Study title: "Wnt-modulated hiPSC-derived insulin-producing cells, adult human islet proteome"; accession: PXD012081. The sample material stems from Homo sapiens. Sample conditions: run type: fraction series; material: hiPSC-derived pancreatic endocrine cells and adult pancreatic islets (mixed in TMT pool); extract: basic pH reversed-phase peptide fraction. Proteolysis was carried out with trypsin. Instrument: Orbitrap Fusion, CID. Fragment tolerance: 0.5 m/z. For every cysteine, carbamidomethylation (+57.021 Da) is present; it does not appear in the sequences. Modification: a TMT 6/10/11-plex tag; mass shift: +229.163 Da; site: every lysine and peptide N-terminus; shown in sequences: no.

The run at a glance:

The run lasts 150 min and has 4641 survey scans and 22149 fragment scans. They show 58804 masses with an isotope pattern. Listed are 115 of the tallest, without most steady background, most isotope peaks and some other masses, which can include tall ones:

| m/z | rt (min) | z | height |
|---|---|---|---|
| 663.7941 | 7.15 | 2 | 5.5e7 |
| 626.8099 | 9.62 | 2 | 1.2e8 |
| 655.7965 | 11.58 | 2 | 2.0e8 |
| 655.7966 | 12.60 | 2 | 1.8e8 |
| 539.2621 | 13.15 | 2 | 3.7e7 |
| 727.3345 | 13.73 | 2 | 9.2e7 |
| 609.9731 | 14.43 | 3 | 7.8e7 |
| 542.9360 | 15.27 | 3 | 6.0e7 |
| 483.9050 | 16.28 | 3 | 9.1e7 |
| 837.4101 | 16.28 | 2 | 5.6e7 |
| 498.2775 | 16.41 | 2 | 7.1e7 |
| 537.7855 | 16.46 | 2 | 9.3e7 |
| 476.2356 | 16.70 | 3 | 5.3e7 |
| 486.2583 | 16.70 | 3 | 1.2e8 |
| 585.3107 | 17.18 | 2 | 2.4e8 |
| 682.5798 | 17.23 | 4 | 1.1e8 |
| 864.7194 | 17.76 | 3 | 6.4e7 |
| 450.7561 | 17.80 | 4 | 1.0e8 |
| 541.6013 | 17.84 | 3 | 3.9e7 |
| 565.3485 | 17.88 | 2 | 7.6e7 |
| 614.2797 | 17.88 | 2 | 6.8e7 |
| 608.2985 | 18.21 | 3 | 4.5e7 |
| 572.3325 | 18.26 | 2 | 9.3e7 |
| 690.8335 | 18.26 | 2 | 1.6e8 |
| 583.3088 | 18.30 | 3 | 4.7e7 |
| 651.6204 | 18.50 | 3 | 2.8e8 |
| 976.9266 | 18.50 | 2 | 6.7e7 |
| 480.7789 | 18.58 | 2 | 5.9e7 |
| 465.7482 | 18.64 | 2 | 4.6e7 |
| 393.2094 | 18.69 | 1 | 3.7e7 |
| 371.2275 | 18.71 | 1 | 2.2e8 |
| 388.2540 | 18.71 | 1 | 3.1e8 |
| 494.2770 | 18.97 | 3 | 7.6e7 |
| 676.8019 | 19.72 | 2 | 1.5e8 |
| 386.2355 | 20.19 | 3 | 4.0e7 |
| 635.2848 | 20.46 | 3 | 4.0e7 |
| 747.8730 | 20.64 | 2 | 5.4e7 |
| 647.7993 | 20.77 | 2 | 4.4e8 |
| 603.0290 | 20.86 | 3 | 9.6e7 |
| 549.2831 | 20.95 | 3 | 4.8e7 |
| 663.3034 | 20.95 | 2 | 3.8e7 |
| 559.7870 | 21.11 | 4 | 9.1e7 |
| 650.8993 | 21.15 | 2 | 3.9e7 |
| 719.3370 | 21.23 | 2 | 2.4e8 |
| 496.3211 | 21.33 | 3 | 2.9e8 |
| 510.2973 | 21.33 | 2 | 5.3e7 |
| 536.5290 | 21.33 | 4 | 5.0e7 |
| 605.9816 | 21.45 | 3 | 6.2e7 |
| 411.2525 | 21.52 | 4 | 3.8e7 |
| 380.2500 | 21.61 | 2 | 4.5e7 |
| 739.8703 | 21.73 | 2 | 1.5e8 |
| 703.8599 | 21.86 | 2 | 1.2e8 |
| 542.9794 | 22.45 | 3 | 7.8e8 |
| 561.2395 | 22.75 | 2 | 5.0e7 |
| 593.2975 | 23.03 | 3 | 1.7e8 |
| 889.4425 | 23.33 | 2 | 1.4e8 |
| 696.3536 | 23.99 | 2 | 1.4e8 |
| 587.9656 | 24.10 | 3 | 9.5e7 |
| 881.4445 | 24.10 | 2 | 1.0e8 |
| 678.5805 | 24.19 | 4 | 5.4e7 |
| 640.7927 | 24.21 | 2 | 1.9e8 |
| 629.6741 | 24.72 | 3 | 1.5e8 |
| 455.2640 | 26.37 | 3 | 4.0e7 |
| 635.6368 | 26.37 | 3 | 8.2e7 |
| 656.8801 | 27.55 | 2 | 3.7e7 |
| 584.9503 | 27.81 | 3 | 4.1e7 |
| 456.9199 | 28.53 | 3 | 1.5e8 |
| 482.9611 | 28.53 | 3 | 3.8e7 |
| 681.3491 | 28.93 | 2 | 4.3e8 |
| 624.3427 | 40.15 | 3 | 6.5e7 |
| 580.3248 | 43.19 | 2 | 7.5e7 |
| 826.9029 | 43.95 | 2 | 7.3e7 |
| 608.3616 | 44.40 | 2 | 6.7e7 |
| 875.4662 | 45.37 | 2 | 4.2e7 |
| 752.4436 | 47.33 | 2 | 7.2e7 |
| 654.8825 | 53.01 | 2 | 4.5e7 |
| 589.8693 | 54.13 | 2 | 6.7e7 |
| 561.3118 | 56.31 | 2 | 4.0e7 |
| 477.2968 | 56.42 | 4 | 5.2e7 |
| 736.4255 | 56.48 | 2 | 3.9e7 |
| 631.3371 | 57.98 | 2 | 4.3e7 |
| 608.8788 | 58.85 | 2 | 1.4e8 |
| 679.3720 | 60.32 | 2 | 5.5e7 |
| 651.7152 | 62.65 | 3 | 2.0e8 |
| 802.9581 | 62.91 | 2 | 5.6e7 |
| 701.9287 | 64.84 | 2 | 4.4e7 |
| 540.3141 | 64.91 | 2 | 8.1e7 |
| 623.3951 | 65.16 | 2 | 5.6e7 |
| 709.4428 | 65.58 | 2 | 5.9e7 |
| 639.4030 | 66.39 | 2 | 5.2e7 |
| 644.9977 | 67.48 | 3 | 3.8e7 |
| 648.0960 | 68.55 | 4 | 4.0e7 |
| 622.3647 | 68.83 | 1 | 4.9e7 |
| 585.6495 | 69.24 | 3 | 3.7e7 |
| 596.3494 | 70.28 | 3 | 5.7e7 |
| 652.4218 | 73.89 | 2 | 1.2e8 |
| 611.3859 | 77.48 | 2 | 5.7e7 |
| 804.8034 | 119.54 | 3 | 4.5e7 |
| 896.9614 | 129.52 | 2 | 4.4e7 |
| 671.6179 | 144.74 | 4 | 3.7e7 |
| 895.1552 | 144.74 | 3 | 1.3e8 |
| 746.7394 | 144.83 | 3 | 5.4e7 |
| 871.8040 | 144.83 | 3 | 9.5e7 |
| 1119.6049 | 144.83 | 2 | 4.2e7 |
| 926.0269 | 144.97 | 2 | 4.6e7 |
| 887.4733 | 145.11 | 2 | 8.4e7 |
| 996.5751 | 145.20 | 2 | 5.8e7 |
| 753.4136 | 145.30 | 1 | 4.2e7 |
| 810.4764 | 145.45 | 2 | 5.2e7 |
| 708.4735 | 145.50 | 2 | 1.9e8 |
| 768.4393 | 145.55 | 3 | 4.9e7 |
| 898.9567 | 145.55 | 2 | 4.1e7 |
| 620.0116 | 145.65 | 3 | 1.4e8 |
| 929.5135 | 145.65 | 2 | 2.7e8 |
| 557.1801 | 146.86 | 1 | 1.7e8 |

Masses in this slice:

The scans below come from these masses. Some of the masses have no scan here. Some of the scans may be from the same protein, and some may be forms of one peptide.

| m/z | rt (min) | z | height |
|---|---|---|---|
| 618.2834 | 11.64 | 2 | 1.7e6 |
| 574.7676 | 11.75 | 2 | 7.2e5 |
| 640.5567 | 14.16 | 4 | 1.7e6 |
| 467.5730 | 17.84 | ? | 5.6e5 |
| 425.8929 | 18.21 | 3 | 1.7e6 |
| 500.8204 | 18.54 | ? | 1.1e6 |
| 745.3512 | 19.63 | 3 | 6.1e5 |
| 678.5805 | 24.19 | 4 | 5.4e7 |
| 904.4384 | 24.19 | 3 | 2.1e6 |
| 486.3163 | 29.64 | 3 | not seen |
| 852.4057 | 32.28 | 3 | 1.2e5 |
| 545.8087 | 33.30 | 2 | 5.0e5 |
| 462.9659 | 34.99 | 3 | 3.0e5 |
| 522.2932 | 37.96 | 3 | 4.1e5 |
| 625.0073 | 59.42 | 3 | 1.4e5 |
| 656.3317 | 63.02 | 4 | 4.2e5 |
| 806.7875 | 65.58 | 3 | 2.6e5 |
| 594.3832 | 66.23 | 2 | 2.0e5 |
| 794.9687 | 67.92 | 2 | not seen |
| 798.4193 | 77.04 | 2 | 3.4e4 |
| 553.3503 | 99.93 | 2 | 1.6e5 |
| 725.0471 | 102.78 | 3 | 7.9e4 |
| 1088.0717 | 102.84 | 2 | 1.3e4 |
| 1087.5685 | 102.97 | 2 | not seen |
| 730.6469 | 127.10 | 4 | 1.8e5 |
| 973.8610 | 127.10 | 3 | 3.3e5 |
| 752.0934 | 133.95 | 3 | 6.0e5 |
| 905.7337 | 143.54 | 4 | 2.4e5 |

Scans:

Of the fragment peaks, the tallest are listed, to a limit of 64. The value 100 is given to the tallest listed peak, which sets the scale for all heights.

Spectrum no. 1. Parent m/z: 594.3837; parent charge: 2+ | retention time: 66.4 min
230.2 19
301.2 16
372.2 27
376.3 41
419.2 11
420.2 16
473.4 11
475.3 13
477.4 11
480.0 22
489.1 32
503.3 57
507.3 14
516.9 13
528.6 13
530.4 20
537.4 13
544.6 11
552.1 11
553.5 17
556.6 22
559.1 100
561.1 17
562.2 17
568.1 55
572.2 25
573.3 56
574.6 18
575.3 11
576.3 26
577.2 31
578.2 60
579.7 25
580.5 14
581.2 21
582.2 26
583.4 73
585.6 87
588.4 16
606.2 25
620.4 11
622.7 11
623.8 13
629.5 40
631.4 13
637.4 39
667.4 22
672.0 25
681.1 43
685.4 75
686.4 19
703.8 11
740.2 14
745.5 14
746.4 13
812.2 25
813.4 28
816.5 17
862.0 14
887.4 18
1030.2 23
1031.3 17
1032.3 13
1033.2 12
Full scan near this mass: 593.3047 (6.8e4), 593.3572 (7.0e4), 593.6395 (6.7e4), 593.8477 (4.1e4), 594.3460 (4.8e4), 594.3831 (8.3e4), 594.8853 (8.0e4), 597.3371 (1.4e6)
Rank 1: AAMPVLK
Reliability: 0.98
Peak assignments:
301.2 → b1
372.2 → b2
376.3 → y1
475.3 → a3
489.1 → y2
503.3 → b3
585.6 → precursor-H2O++
588.4 → y3
685.4 → y4
686.4 → y4 M+1
816.5 → y5
887.4 → y6

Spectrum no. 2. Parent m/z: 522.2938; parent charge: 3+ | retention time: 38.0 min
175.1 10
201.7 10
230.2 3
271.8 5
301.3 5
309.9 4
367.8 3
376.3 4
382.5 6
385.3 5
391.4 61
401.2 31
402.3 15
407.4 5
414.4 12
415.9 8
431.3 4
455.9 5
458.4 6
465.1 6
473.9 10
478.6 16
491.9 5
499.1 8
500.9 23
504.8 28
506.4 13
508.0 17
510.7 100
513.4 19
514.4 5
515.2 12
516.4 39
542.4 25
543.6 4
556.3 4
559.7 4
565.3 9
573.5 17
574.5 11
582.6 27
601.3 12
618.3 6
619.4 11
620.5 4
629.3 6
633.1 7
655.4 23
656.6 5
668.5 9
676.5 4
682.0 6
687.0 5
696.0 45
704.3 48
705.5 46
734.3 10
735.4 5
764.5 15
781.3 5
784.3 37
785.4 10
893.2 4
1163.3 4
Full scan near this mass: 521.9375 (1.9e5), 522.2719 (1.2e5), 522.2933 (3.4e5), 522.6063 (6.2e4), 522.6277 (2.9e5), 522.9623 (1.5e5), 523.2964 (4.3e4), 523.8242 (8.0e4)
Rank 1: AIQLEYSEARR
Reliability: 0.99
Peak assignments:
175.1 → y1
201.7 → y3++
301.3 → b1
309.9 → y5++
385.3 → y3-NH3
391.4 → y6++
402.3 → y3
414.4 → b2
455.9 → y7++
516.4 → precursor-H2O+++
542.4 → b3
543.6 → b3 M+1
573.5 → b8-H2O++
582.6 → b8++
633.1 → y10++
655.4 → b4
656.6 → b4 M+1
687.0 → b10-H2O++
696.0 → b10++
781.3 → y6

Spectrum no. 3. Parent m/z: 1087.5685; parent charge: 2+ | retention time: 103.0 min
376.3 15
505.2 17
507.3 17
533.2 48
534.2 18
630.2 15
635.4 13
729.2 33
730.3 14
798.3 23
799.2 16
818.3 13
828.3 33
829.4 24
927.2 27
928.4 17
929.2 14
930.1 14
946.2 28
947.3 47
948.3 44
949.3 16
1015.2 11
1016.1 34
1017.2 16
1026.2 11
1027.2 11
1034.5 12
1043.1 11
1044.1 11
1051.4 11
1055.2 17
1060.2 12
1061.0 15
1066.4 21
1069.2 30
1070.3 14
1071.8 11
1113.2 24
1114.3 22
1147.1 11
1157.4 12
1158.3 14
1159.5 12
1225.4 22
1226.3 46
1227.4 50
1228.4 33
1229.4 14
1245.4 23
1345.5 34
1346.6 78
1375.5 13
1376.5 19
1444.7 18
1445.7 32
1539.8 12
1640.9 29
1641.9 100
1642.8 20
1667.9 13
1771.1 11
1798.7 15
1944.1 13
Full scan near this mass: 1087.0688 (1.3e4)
Rank 1: SSEPVVTMSVEYQMK selected as M+1
Reliability: 0.50
Could also be: SSEPVVTMSVEYQ(+0.98)MK, 0.45
The 1 Da shift has two readings: isotope or deamidation.
Peak assignments (top candidate):
376.3 → y1
505.2 → a3
507.3 → y2
533.2 → b3
534.2 → b3 M+1
630.2 → b4
635.4 → y3
729.2 → b5
730.3 → b5 M+1
798.3 → y4
828.3 → b6
927.2 → y5
928.4 → y5 M+1
1026.2 → y6
1060.2 → b8
1113.2 → y7
1345.5 → y9
1375.5 → b11
1444.7 → y10
1640.9 → y12

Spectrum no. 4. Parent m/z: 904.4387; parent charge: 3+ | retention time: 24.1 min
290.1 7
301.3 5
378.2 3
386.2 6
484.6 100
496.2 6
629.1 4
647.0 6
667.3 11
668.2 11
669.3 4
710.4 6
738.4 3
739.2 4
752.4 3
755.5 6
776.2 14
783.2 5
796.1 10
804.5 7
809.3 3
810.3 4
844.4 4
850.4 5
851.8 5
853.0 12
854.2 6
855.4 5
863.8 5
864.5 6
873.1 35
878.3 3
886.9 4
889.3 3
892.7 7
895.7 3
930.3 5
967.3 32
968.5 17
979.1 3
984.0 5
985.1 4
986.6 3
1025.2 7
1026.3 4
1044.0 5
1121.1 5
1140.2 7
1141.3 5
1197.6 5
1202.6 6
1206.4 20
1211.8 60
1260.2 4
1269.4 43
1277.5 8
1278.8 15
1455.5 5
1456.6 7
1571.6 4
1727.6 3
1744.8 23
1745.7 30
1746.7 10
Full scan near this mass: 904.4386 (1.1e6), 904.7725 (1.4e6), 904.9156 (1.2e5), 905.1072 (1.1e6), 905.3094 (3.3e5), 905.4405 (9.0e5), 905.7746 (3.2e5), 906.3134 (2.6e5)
Rank 1: APKPDGPGGGPGGSHMGGNYGDDR
Reliability: 0.99
Peak assignments:
290.1 → y2
378.2 → b3++
484.6 → b5++
710.4 → y14++
738.4 → b3-NH3
739.2 → y6
752.4 → b13++
755.5 → b3
796.1 → y7 or b14++
844.4 → y18++
853.0 → y8
854.2 → y8 M+1
855.4 → b15-H2O++
873.1 → y19++
967.3 → b5
968.5 → b5 M+1
979.1 → y21++
1044.0 → b19++
1202.6 → b22-H2O++
1206.4 → y23++
1211.8 → b22++
1269.4 → b23++
1744.8 → y19
1745.7 → y19 M+1

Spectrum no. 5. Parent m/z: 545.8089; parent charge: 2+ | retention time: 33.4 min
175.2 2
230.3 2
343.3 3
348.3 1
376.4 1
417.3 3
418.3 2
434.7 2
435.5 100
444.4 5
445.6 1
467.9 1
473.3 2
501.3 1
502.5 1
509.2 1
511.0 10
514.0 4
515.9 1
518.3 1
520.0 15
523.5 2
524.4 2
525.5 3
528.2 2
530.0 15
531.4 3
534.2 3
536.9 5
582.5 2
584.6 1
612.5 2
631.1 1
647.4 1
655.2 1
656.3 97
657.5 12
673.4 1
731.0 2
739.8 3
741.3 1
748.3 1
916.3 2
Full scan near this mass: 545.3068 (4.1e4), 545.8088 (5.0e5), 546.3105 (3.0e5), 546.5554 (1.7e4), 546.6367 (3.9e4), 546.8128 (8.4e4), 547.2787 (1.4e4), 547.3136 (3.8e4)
Rank 1: LTPDPYR
Reliability: 0.95
Peak assignments:
175.2 → y1
343.3 → b1
417.3 → y3-H2O
435.5 → y3
444.4 → b2
523.5 → b3-H2O
536.9 → precursor-H2O++
656.3 → b4
657.5 → b4 M+1

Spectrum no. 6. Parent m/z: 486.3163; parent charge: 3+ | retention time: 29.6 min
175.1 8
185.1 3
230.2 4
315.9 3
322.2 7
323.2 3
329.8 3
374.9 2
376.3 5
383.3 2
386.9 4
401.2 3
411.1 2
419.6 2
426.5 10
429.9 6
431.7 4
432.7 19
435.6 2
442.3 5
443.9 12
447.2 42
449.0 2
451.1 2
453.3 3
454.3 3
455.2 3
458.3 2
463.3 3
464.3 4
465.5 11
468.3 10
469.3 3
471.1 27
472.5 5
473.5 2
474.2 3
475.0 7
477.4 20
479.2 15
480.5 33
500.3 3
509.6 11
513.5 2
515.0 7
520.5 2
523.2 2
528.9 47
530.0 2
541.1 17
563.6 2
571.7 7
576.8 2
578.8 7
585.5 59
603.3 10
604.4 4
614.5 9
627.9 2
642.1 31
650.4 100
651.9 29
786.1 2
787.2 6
Rank 1: AKNNAVLLR
Reliability: 0.99
Peak assignments:
175.1 → y1
401.2 → y3
443.9 → b4++
479.2 → b5++
480.5 → precursor-H2O+++
500.3 → y4
528.9 → b6++
578.8 → y8++
585.5 → b7++
642.1 → b8++

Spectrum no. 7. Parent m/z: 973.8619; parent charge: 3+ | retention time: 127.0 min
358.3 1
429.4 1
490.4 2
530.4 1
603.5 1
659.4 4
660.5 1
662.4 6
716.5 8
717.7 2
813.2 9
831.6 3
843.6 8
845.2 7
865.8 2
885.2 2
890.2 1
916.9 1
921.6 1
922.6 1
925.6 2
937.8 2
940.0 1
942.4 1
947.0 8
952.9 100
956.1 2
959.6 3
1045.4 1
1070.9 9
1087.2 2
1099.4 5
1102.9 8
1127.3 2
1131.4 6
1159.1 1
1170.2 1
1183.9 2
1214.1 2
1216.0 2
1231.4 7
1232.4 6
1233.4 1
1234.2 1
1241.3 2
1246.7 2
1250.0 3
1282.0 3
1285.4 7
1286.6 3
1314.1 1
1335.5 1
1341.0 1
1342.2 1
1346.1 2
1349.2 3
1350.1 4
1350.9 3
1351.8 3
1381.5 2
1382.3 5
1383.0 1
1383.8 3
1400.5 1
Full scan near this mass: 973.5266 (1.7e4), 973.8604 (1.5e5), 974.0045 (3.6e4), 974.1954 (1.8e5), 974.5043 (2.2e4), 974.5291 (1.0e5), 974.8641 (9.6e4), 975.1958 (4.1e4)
Rank 1: QATEGPCNM(+15.99)PKPGVFDLINK
Reliability: 0.99
Peak assignments:
659.4 → b4
660.5 → b4 M+1
813.2 → b6
831.6 → y5
843.6 → y11++
845.2 → b11++
1102.9 → y15++ or b16++
1131.4 → y16++
1282.0 → y19++

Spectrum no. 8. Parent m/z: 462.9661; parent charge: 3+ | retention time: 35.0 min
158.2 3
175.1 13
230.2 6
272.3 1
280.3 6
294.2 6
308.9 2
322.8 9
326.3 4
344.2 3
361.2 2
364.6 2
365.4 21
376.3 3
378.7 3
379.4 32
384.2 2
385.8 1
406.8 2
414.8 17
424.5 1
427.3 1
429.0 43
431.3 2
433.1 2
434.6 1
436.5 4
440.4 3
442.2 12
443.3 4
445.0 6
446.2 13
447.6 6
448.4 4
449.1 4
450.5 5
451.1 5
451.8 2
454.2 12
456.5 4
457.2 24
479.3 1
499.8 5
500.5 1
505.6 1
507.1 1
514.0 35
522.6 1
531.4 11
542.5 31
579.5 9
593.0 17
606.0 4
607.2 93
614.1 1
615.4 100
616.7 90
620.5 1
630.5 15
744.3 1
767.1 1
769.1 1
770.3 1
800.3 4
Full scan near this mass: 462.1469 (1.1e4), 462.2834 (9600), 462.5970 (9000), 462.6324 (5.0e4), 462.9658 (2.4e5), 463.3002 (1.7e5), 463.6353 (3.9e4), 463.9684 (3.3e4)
Rank 1: KGLVAVGER
Reliability: 0.99
Peak assignments:
158.2 → y1-NH3
175.1 → y1
322.8 → b2++
361.2 → y3
379.4 → b3++
429.0 → b4++
457.2 → precursor-H2O+++
514.0 → b6++
531.4 → y5
542.5 → b7++
607.2 → b8++
616.7 → a2
630.5 → y6

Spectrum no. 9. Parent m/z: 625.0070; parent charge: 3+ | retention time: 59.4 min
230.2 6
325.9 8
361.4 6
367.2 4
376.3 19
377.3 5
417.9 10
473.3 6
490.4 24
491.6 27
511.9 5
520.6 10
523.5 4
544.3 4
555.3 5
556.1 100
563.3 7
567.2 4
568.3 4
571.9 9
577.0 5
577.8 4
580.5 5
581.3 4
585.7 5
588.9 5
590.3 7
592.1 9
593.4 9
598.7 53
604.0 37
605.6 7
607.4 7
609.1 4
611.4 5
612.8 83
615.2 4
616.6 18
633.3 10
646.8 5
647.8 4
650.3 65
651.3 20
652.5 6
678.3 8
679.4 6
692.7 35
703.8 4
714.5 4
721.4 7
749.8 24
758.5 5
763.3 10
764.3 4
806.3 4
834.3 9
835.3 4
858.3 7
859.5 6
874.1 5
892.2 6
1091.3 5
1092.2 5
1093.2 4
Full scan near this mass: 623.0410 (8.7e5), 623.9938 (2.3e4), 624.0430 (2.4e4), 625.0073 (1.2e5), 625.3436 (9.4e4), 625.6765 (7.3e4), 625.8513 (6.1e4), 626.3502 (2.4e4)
Rank 1: HPVSALM(+15.99)EICNK
Reliability: 0.99
Peak assignments:
325.9 → b4++ or y3++
367.2 → b1
376.3 → y1
377.3 → y1 M+1
417.9 → b6++
490.4 → y2
491.6 → b7++
520.6 → y6++
556.1 → b8++
563.3 → b3
577.0 → y7++
612.8 → y8++ or b9++
633.3 → y3-NH3 or b4-NH3
650.3 → y3 or b4
692.7 → b10++
721.4 → b5
749.8 → b11++
763.3 → y4
764.3 → y4 M+1
834.3 → b6
835.3 → b6 M+1

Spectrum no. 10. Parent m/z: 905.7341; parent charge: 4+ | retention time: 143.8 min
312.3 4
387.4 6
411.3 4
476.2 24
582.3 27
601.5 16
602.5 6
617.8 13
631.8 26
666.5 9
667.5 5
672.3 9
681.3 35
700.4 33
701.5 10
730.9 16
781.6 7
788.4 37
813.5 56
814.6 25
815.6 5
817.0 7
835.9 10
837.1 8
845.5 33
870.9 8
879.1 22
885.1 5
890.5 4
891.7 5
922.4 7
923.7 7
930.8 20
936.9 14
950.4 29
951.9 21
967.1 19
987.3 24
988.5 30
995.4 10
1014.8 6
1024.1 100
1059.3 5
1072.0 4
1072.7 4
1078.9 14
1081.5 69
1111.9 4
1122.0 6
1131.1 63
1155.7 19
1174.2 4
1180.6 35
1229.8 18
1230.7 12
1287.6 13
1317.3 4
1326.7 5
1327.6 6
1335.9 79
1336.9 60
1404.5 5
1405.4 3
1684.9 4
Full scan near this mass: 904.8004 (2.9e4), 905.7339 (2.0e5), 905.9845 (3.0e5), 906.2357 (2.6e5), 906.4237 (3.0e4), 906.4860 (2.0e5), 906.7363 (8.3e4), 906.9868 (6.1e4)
Rank 1: SLGNVIHPDVVVNGGQDQ(+0.98)SKEPPYGADVLR
Reliability: 0.60
Could also be: SLGNVIHPDVVVN(+0.98)GGQDQSKEPPYGADVLR, 0.10; SLGN(+0.98)VIHPDVVVNGGQDQSKEPPYGADVLR, 0.10; SLGNVIHPDVVVNGGQ(+0.98)DQSKEPPYGADVLR, 0.05; something else, 0.15
Positional isomers that this scan does not fully resolve.
Peak assignments (top candidate):
387.4 → y3
476.2 → b7++
582.3 → b9++
601.5 → b4
602.5 → b4 M+1
631.8 → b10++
681.3 → b11++
700.4 → b5
701.5 → b5 M+1
730.9 → b12++
813.5 → b6
814.6 → b6 M+1
845.5 → y13++
890.5 → y8
922.4 → a7
950.4 → b7
967.1 → y15++
987.3 → y9
995.4 → y16++
1024.1 → y17++
1072.0 → y18-H2O++
1078.9 → b27+++
1229.8 → y21++
1287.6 → y22++
1317.3 → b21++
1326.7 → y23-H2O++
1335.9 → y23++
1404.5 → y24++

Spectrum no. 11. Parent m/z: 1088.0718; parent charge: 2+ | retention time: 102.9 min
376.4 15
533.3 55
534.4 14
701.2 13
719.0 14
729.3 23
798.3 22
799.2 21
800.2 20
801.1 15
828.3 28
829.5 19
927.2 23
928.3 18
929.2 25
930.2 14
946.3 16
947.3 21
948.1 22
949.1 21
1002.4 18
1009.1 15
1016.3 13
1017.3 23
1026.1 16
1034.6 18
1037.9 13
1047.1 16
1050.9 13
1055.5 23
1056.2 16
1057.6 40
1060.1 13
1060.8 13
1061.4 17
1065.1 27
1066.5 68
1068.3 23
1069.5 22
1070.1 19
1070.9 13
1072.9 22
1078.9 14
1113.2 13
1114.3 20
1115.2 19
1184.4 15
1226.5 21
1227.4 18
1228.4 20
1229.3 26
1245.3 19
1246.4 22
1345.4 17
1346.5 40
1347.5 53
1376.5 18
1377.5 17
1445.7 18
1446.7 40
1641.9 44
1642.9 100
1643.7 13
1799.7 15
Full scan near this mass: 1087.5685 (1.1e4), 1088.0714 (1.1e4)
Rank 1: SSEPVVTMSVEYQMK selected as M+2
Reliability: 0.90
Could also be: SSEPVVTMSVEYQ(+0.98)MK selected as M+1, 0.10
The 1 Da shift has two readings: isotope or deamidation.
Peak assignments (top candidate):
533.3 → b3
534.4 → b3 M+1
701.2 → a5
729.3 → b5
798.3 → y4
828.3 → b6
927.2 → y5
929.2 → b7
930.2 → b7 M+1
1113.2 → y7
1226.5 → y8-H2O
1227.4 → y8-H2O M+1
1228.4 → b10-H2O
1246.4 → b10
1345.4 → y9

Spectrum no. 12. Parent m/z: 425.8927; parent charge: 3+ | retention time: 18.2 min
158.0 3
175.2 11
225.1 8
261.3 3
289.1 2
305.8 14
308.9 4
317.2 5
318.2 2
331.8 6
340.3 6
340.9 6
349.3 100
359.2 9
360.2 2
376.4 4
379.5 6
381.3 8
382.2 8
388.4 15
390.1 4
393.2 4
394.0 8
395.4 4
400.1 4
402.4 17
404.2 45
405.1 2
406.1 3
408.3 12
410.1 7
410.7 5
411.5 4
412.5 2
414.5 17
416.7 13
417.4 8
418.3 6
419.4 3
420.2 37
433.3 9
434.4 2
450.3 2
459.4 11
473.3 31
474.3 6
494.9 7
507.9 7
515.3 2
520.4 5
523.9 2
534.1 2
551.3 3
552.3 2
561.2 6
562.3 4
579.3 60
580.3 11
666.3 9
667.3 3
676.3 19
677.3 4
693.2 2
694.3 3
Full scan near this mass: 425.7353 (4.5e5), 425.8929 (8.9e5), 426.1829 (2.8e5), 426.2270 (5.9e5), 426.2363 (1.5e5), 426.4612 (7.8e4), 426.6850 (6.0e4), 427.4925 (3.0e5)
Rank 1: FSDSHNALR
Reliability: 0.99
Peak assignments:
175.2 → y1
305.8 → y5++
349.3 → y6++ or a1
359.2 → y3
360.2 → y3 M+1
402.4 → b5++
420.2 → precursor-H2O+++
459.4 → b6++
473.3 → y4
474.3 → y4 M+1
579.3 → b3
580.3 → b3 M+1
666.3 → b4
667.3 → b4 M+1

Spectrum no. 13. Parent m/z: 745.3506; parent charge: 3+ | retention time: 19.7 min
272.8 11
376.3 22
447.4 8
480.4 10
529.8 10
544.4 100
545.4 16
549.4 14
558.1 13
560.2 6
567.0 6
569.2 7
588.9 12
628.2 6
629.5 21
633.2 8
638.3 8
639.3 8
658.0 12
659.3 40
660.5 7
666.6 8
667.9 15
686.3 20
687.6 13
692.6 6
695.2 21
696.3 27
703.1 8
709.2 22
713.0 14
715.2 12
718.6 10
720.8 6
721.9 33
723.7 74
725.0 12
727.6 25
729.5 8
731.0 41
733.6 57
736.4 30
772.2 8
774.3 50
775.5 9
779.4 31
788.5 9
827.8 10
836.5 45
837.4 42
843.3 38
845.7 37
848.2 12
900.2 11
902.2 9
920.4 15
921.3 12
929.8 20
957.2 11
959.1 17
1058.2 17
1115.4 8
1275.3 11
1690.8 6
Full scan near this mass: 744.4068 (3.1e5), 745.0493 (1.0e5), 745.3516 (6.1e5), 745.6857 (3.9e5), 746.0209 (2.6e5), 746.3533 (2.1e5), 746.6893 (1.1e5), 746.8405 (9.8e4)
Rank 1: GPEDSGAGGTGCGGADDPAK
Reliability: 0.99
Peak assignments:
272.8 → y3++
376.3 → y1
447.4 → y2
480.4 → y8++
529.8 → b10++
544.4 → y3
545.4 → y3 M+1
549.4 → b11-H2O++
558.1 → b11++
560.2 → y9++
588.9 → y10++
628.2 → b4
629.5 → b12-H2O++
638.3 → b12++
658.0 → b13-H2O++
659.3 → y4
660.5 → y4 M+1
666.6 → b13++
667.9 → y12++
686.3 → b14-H2O++
695.2 → b14++
696.3 → y13++
715.2 → b5
721.9 → b15-H2O++
731.0 → b15++
772.2 → b6
774.3 → y5
775.5 → y5 M+1
779.4 → b16-H2O++
788.5 → b16++
843.3 → b7
845.7 → b17++
900.2 → b8
902.2 → y7
929.8 → b19++
957.2 → b9
1058.2 → b10
1115.4 → b11
1275.3 → b12
1690.8 → b17

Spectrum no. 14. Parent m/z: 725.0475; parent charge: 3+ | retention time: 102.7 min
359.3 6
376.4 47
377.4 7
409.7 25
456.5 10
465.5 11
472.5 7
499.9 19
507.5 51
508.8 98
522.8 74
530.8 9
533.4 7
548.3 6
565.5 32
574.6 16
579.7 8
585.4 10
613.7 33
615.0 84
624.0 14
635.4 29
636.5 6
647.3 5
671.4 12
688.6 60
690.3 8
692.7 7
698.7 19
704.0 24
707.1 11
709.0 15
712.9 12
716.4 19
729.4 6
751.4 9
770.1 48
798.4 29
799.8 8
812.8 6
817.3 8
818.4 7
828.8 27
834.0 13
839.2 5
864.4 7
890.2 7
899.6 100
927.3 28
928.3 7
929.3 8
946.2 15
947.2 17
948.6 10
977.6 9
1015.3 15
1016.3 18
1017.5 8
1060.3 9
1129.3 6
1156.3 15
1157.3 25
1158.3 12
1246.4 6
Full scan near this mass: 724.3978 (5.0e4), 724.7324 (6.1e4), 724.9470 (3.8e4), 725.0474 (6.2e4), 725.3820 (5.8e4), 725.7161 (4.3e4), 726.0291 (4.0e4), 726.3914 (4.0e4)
Rank 1: SSEPVVTMSVEYQMK
Reliability: 0.99
Peak assignments:
359.3 → y1-NH3
376.4 → y1
377.4 → y1 M+1
456.5 → b7-H2O++
465.5 → b7++
507.5 → y2
530.8 → b8++
533.4 → b3
565.5 → b9-H2O++
574.6 → b9++
615.0 → b10-H2O++
624.0 → b10++
635.4 → y3
636.5 → y3 M+1
688.6 → b11++
729.4 → b5
770.1 → b12++
798.4 → y4
834.0 → b13++
899.6 → b14++
929.3 → y14++

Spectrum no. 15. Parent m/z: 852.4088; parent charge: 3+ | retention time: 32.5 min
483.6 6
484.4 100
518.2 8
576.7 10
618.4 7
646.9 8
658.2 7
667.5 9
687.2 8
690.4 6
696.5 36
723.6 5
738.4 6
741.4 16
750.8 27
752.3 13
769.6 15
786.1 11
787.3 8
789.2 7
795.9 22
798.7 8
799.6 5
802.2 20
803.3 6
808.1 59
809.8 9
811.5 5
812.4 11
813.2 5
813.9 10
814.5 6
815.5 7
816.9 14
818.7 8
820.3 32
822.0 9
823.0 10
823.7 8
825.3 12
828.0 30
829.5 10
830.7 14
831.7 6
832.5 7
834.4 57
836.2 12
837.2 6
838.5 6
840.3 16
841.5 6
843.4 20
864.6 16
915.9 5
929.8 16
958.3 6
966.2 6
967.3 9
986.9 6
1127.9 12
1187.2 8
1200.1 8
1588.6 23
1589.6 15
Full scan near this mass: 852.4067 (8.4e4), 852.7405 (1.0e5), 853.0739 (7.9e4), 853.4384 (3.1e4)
Relative to scan 4, the neutral mass is about 156.09 Da lighter. Recurring here: scan 4's b5++. Shifted by that mass, divided by the ion's charge: scan 4's y19 to 1588.6 (y18 here), y23++ to 1127.9 (y22++ here).
Rank 1: APKPDGPGGGPGGSHMGGNYGDD
Reliability: 0.99
Peak assignments:
484.4 → b5++
576.7 → b15+++
618.4 → b9++
646.9 → b10++
696.5 → b19+++
750.8 → b20+++
752.3 → b13++ or y22+++
795.9 → b14++
808.1 → b22+++
828.0 → y8
834.4 → b4-H2O
843.4 → y19-H2O++
864.6 → b15++
929.8 → b16++
986.9 → b18++
1127.9 → y22++
1588.6 → y18
1589.6 → y18 M+1

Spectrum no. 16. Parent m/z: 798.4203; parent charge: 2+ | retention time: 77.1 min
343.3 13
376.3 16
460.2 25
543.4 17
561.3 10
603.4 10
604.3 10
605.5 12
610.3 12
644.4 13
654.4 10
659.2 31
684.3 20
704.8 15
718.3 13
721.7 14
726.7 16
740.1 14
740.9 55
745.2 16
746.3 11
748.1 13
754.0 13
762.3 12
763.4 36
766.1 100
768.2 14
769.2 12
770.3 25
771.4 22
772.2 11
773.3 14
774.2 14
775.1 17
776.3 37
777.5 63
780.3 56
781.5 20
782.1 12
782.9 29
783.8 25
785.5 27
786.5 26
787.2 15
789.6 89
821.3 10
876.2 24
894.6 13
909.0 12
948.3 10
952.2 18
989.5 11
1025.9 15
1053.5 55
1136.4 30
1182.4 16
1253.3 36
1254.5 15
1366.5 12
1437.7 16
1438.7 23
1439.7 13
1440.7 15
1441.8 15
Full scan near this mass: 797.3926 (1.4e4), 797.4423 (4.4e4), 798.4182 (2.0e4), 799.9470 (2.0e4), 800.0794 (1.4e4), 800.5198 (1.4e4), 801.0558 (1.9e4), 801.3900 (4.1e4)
Rank 1: IAETYSIEMGPR
Reliability: 0.99
Peak assignments:
343.3 → b1
460.2 → y4
543.4 → b3
644.4 → b4
789.6 → precursor-H2O++
894.6 → b6
952.2 → y8
989.5 → b7-H2O
1053.5 → y9
1136.4 → b8
1182.4 → y10
1253.3 → y11

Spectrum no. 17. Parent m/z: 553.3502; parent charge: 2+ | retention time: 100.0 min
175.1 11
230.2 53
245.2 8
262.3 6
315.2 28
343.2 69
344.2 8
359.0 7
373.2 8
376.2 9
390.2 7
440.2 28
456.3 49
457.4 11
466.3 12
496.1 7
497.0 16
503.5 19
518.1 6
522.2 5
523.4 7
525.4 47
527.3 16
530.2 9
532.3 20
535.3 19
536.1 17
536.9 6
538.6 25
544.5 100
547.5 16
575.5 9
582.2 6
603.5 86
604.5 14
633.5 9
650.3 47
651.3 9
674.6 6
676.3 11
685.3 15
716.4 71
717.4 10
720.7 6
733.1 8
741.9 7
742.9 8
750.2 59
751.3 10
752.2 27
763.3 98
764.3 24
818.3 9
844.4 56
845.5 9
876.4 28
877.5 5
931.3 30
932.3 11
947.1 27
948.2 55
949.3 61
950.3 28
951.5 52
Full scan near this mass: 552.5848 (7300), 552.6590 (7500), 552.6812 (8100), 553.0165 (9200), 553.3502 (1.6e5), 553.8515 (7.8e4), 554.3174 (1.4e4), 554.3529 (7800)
Rank 1: LLFLQSR
Reliability: 0.99
Peak assignments:
175.1 → y1
245.2 → y2-NH3
262.3 → y2
315.2 → a1
343.2 → b1
390.2 → y3
456.3 → b2
457.4 → b2 M+1
544.5 → precursor-H2O++
575.5 → a3
603.5 → b3
604.5 → b3 M+1
650.3 → y5
651.3 → y5 M+1
716.4 → b4
717.4 → b4 M+1
763.3 → y6
764.3 → y6 M+1
844.4 → b5
845.5 → b5 M+1
931.3 → b6
932.3 → b6 M+1

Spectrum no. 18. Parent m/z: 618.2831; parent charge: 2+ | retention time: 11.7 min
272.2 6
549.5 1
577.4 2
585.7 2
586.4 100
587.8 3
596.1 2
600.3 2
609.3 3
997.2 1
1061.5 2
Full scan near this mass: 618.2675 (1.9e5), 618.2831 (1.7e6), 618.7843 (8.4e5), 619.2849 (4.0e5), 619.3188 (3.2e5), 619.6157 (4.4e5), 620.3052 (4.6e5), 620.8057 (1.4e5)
Rank 1: SMM(+15.99)SSYER
Reliability: 0.30
Could also be: SM(+15.99)MSSYER, 0.25; something else, 0.45
Positional isomers that this scan does not fully resolve.
Peak assignments (top candidate):
609.3 → precursor-H2O++
1061.5 → b7

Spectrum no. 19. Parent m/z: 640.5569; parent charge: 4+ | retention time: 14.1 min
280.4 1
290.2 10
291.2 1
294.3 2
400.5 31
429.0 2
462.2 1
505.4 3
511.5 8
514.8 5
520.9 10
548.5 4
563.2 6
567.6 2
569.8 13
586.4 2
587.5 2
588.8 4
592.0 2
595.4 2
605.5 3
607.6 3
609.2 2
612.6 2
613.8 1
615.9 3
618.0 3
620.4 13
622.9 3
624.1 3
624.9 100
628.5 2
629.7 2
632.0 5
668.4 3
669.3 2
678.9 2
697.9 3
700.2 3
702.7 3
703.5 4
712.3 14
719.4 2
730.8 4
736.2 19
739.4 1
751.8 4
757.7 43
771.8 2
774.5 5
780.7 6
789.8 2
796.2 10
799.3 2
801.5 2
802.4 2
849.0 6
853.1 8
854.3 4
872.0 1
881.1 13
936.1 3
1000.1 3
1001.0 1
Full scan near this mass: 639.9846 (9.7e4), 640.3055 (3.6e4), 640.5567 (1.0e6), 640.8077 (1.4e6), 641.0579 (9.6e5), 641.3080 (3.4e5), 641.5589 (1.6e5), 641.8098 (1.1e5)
Rank 1: KPDGPGGGPGGSHM(+15.99)GGNYGDDR
Reliability: 0.98
Peak assignments:
290.2 → y2
400.5 → b3++
520.9 → b13+++
569.8 → b14+++
612.6 → y11++
624.9 → y5
668.4 → b11++
712.3 → b12++
757.7 → b20+++
796.2 → y7
853.1 → y8
854.3 → y8 M+1
881.1 → y19++
1000.1 → y9
1001.0 → y9 M+1

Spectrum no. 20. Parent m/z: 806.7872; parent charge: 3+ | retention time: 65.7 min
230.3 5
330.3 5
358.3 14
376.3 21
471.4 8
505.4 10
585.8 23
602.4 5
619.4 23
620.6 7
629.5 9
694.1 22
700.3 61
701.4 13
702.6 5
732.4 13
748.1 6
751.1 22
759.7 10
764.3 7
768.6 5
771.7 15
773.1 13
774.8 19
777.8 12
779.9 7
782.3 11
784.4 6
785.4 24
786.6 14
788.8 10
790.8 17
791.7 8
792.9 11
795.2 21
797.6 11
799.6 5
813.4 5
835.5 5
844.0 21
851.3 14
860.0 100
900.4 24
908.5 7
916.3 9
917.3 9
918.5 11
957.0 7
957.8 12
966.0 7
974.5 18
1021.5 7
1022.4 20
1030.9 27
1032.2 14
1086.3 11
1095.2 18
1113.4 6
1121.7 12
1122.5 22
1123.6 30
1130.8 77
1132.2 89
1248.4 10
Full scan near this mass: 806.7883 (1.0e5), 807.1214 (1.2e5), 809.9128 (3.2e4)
Rank 1: QINDLKSENDALNEK
Reliability: 0.99
Peak assignments:
330.3 → a1
358.3 → b1
376.3 → y1
471.4 → b2
505.4 → y2
585.8 → b6++
602.4 → y3-NH3
619.4 → y3
629.5 → b7++
694.1 → b8++
700.3 → b4
701.4 → b4 M+1
732.4 → y4
751.1 → b9++
799.6 → b10-H2O++
813.4 → b5
844.0 → b11++
860.0 → y11++
900.4 → b12++ or y6-H2O
908.5 → y12-H2O++
918.5 → y6
957.8 → b13++
974.5 → y13++
1030.9 → y14++

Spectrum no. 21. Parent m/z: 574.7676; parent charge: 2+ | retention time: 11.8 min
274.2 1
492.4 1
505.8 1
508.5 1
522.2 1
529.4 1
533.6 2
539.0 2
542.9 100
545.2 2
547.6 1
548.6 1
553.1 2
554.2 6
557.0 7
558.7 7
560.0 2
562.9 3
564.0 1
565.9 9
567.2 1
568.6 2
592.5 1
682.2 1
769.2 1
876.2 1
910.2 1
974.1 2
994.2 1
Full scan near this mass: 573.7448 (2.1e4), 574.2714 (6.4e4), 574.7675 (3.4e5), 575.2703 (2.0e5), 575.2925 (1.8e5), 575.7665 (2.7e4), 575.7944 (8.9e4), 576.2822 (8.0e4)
Rank 1: SMM(+15.99)SYER
Reliability: 0.50
Could also be: SM(+15.99)MSYER, 0.35
Positional isomers that this scan does not fully resolve.
Peak assignments (top candidate):
554.2 → y4
565.9 → precursor-H2O++
974.1 → b6

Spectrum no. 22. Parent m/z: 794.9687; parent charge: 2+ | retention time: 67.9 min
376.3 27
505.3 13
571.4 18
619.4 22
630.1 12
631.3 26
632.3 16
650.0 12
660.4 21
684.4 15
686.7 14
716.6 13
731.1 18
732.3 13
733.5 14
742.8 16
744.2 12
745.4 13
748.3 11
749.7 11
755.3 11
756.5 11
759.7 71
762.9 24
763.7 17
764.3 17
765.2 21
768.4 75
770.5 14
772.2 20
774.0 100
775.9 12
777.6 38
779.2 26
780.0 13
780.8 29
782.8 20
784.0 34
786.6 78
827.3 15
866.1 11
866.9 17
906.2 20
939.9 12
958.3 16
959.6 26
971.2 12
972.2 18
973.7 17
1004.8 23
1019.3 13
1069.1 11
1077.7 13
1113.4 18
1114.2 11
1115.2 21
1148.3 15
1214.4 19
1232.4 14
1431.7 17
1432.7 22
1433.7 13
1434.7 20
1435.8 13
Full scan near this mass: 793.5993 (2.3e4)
Rank 1: QTGDLLLNEK
Reliability: 0.45
Could also be: QTGDLLINEK, 0.45
These differ only by I and L, which have the same mass.
Peak assignments (top candidate):
376.3 → y1
505.3 → y2
619.4 → y3
631.3 → b4

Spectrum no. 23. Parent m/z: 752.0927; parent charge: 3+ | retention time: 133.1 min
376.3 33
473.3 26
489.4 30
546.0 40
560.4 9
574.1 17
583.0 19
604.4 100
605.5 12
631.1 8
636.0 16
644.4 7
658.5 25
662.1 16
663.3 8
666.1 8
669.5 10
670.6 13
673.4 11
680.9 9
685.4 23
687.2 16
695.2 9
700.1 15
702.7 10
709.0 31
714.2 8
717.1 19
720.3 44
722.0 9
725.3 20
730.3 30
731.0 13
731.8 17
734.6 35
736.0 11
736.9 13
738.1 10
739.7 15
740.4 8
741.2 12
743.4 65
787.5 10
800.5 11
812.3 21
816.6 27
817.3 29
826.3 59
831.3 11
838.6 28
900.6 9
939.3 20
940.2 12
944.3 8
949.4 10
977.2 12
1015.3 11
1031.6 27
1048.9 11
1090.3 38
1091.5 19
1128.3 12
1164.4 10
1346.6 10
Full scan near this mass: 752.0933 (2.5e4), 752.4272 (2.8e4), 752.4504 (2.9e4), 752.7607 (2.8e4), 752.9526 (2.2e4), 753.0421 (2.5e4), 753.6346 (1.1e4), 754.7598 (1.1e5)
Rank 1: YRDTVLLPQTSFPMK
Reliability: 0.90
Peak assignments:
376.3 → y1
489.4 → b6++ or y2-H2O
546.0 → b7++
583.0 → y8++
604.4 → y3
605.5 → y3 M+1
658.5 → b9++
700.1 → b10-H2O++
709.0 → b10++
743.4 → b11-H2O++
826.3 → b12++
838.6 → y5

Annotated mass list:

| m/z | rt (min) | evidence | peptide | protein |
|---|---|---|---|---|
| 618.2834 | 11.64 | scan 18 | SMM(+15.99)SSYER (only a guess) | SON, if the peptide is right |
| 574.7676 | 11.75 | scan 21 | SMM(+15.99)SYER (site uncertain) | SON |
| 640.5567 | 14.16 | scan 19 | KPDGPGGGPGGSHM(+15.99)GGNYGDDR | FUS |
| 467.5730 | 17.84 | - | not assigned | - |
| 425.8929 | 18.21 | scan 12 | FSDSHNALR | NUP210 |
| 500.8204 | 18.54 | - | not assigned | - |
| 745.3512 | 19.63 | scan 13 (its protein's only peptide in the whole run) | GPEDSGAGGTGCGGADDPAK | PITX1 (rests on one peptide) |
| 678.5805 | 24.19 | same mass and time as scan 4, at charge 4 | APKPDGPGGGPGGSHMGGNYGDDR | FUS |
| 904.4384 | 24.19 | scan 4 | APKPDGPGGGPGGSHMGGNYGDDR | FUS |
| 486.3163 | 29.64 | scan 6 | AKNNAVLLR | ECI2 |
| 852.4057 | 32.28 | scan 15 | APKPDGPGGGPGGSHMGGNYGDD | FUS |
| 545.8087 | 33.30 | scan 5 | LTPDPYR | SON |
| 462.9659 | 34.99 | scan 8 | KGLVAVGER | SON |
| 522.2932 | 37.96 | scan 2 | AIQLEYSEARR | PSMD3 |
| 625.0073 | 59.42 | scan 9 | HPVSALM(+15.99)EICNK | SON |
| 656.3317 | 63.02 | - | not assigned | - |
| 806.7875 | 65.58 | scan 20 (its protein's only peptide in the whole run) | QINDLKSENDALNEK | MTUS1 (rests on one peptide) |
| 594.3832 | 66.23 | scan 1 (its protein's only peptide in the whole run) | AAMPVLK | SMARCAL1 (rests on one peptide) |
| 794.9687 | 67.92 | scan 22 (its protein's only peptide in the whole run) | QTGDLLLNEK (I or L uncertain) | PCDHB16 (or a close relative) (rests on one peptide) |
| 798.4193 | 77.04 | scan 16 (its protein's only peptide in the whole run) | IAETYSIEMGPR | SNX33 (rests on one peptide) |
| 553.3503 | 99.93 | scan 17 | LLFLQSR | TELO2 |
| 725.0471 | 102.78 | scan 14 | SSEPVVTMSVEYQMK | SON |
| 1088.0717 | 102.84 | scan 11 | SSEPVVTMSVEYQMK selected as M+2 | SON |
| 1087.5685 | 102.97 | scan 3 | SSEPVVTMSVEYQMK selected as M+1 (uncertain) | SON |
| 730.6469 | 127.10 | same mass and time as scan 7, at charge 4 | QATEGPCNM(+15.99)PKPGVFDLINK | ECI2 |
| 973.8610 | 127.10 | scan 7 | QATEGPCNM(+15.99)PKPGVFDLINK | ECI2 |
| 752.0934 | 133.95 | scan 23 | YRDTVLLPQTSFPMK | IARS2 |
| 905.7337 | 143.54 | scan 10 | SLGNVIHPDVVVNGGQDQ(+0.98)SKEPPYGADVLR (site uncertain) | IARS2 |

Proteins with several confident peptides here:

- Scans 3, 5, 8, 9, 11, 14 and 21: 5 peptides of Protein SON (SON, P18583). These scans cover residues 259-273, 958-964, 1016-1022, 2344-2352 and 2371-2382 of its 2426 residues. Scan 18 may belong here too.
- Scans 4, 15 and 19: 3 peptides of RNA-binding protein FUS (FUS, P35637). These scans cover residues 449-472 of its 526 residues.
- Scans 6 and 7: 2 peptides of Enoyl-CoA delta isomerase 2 (ECI2, O75521). These scans cover residues 71-90 and 217-225 of its 394 residues.
- Scans 10 and 23: 2 peptides of Isoleucine--tRNA ligase, mitochondrial (IARS2, Q9NSE4). These scans cover residues 60-74 and 668-697 of its 1012 residues.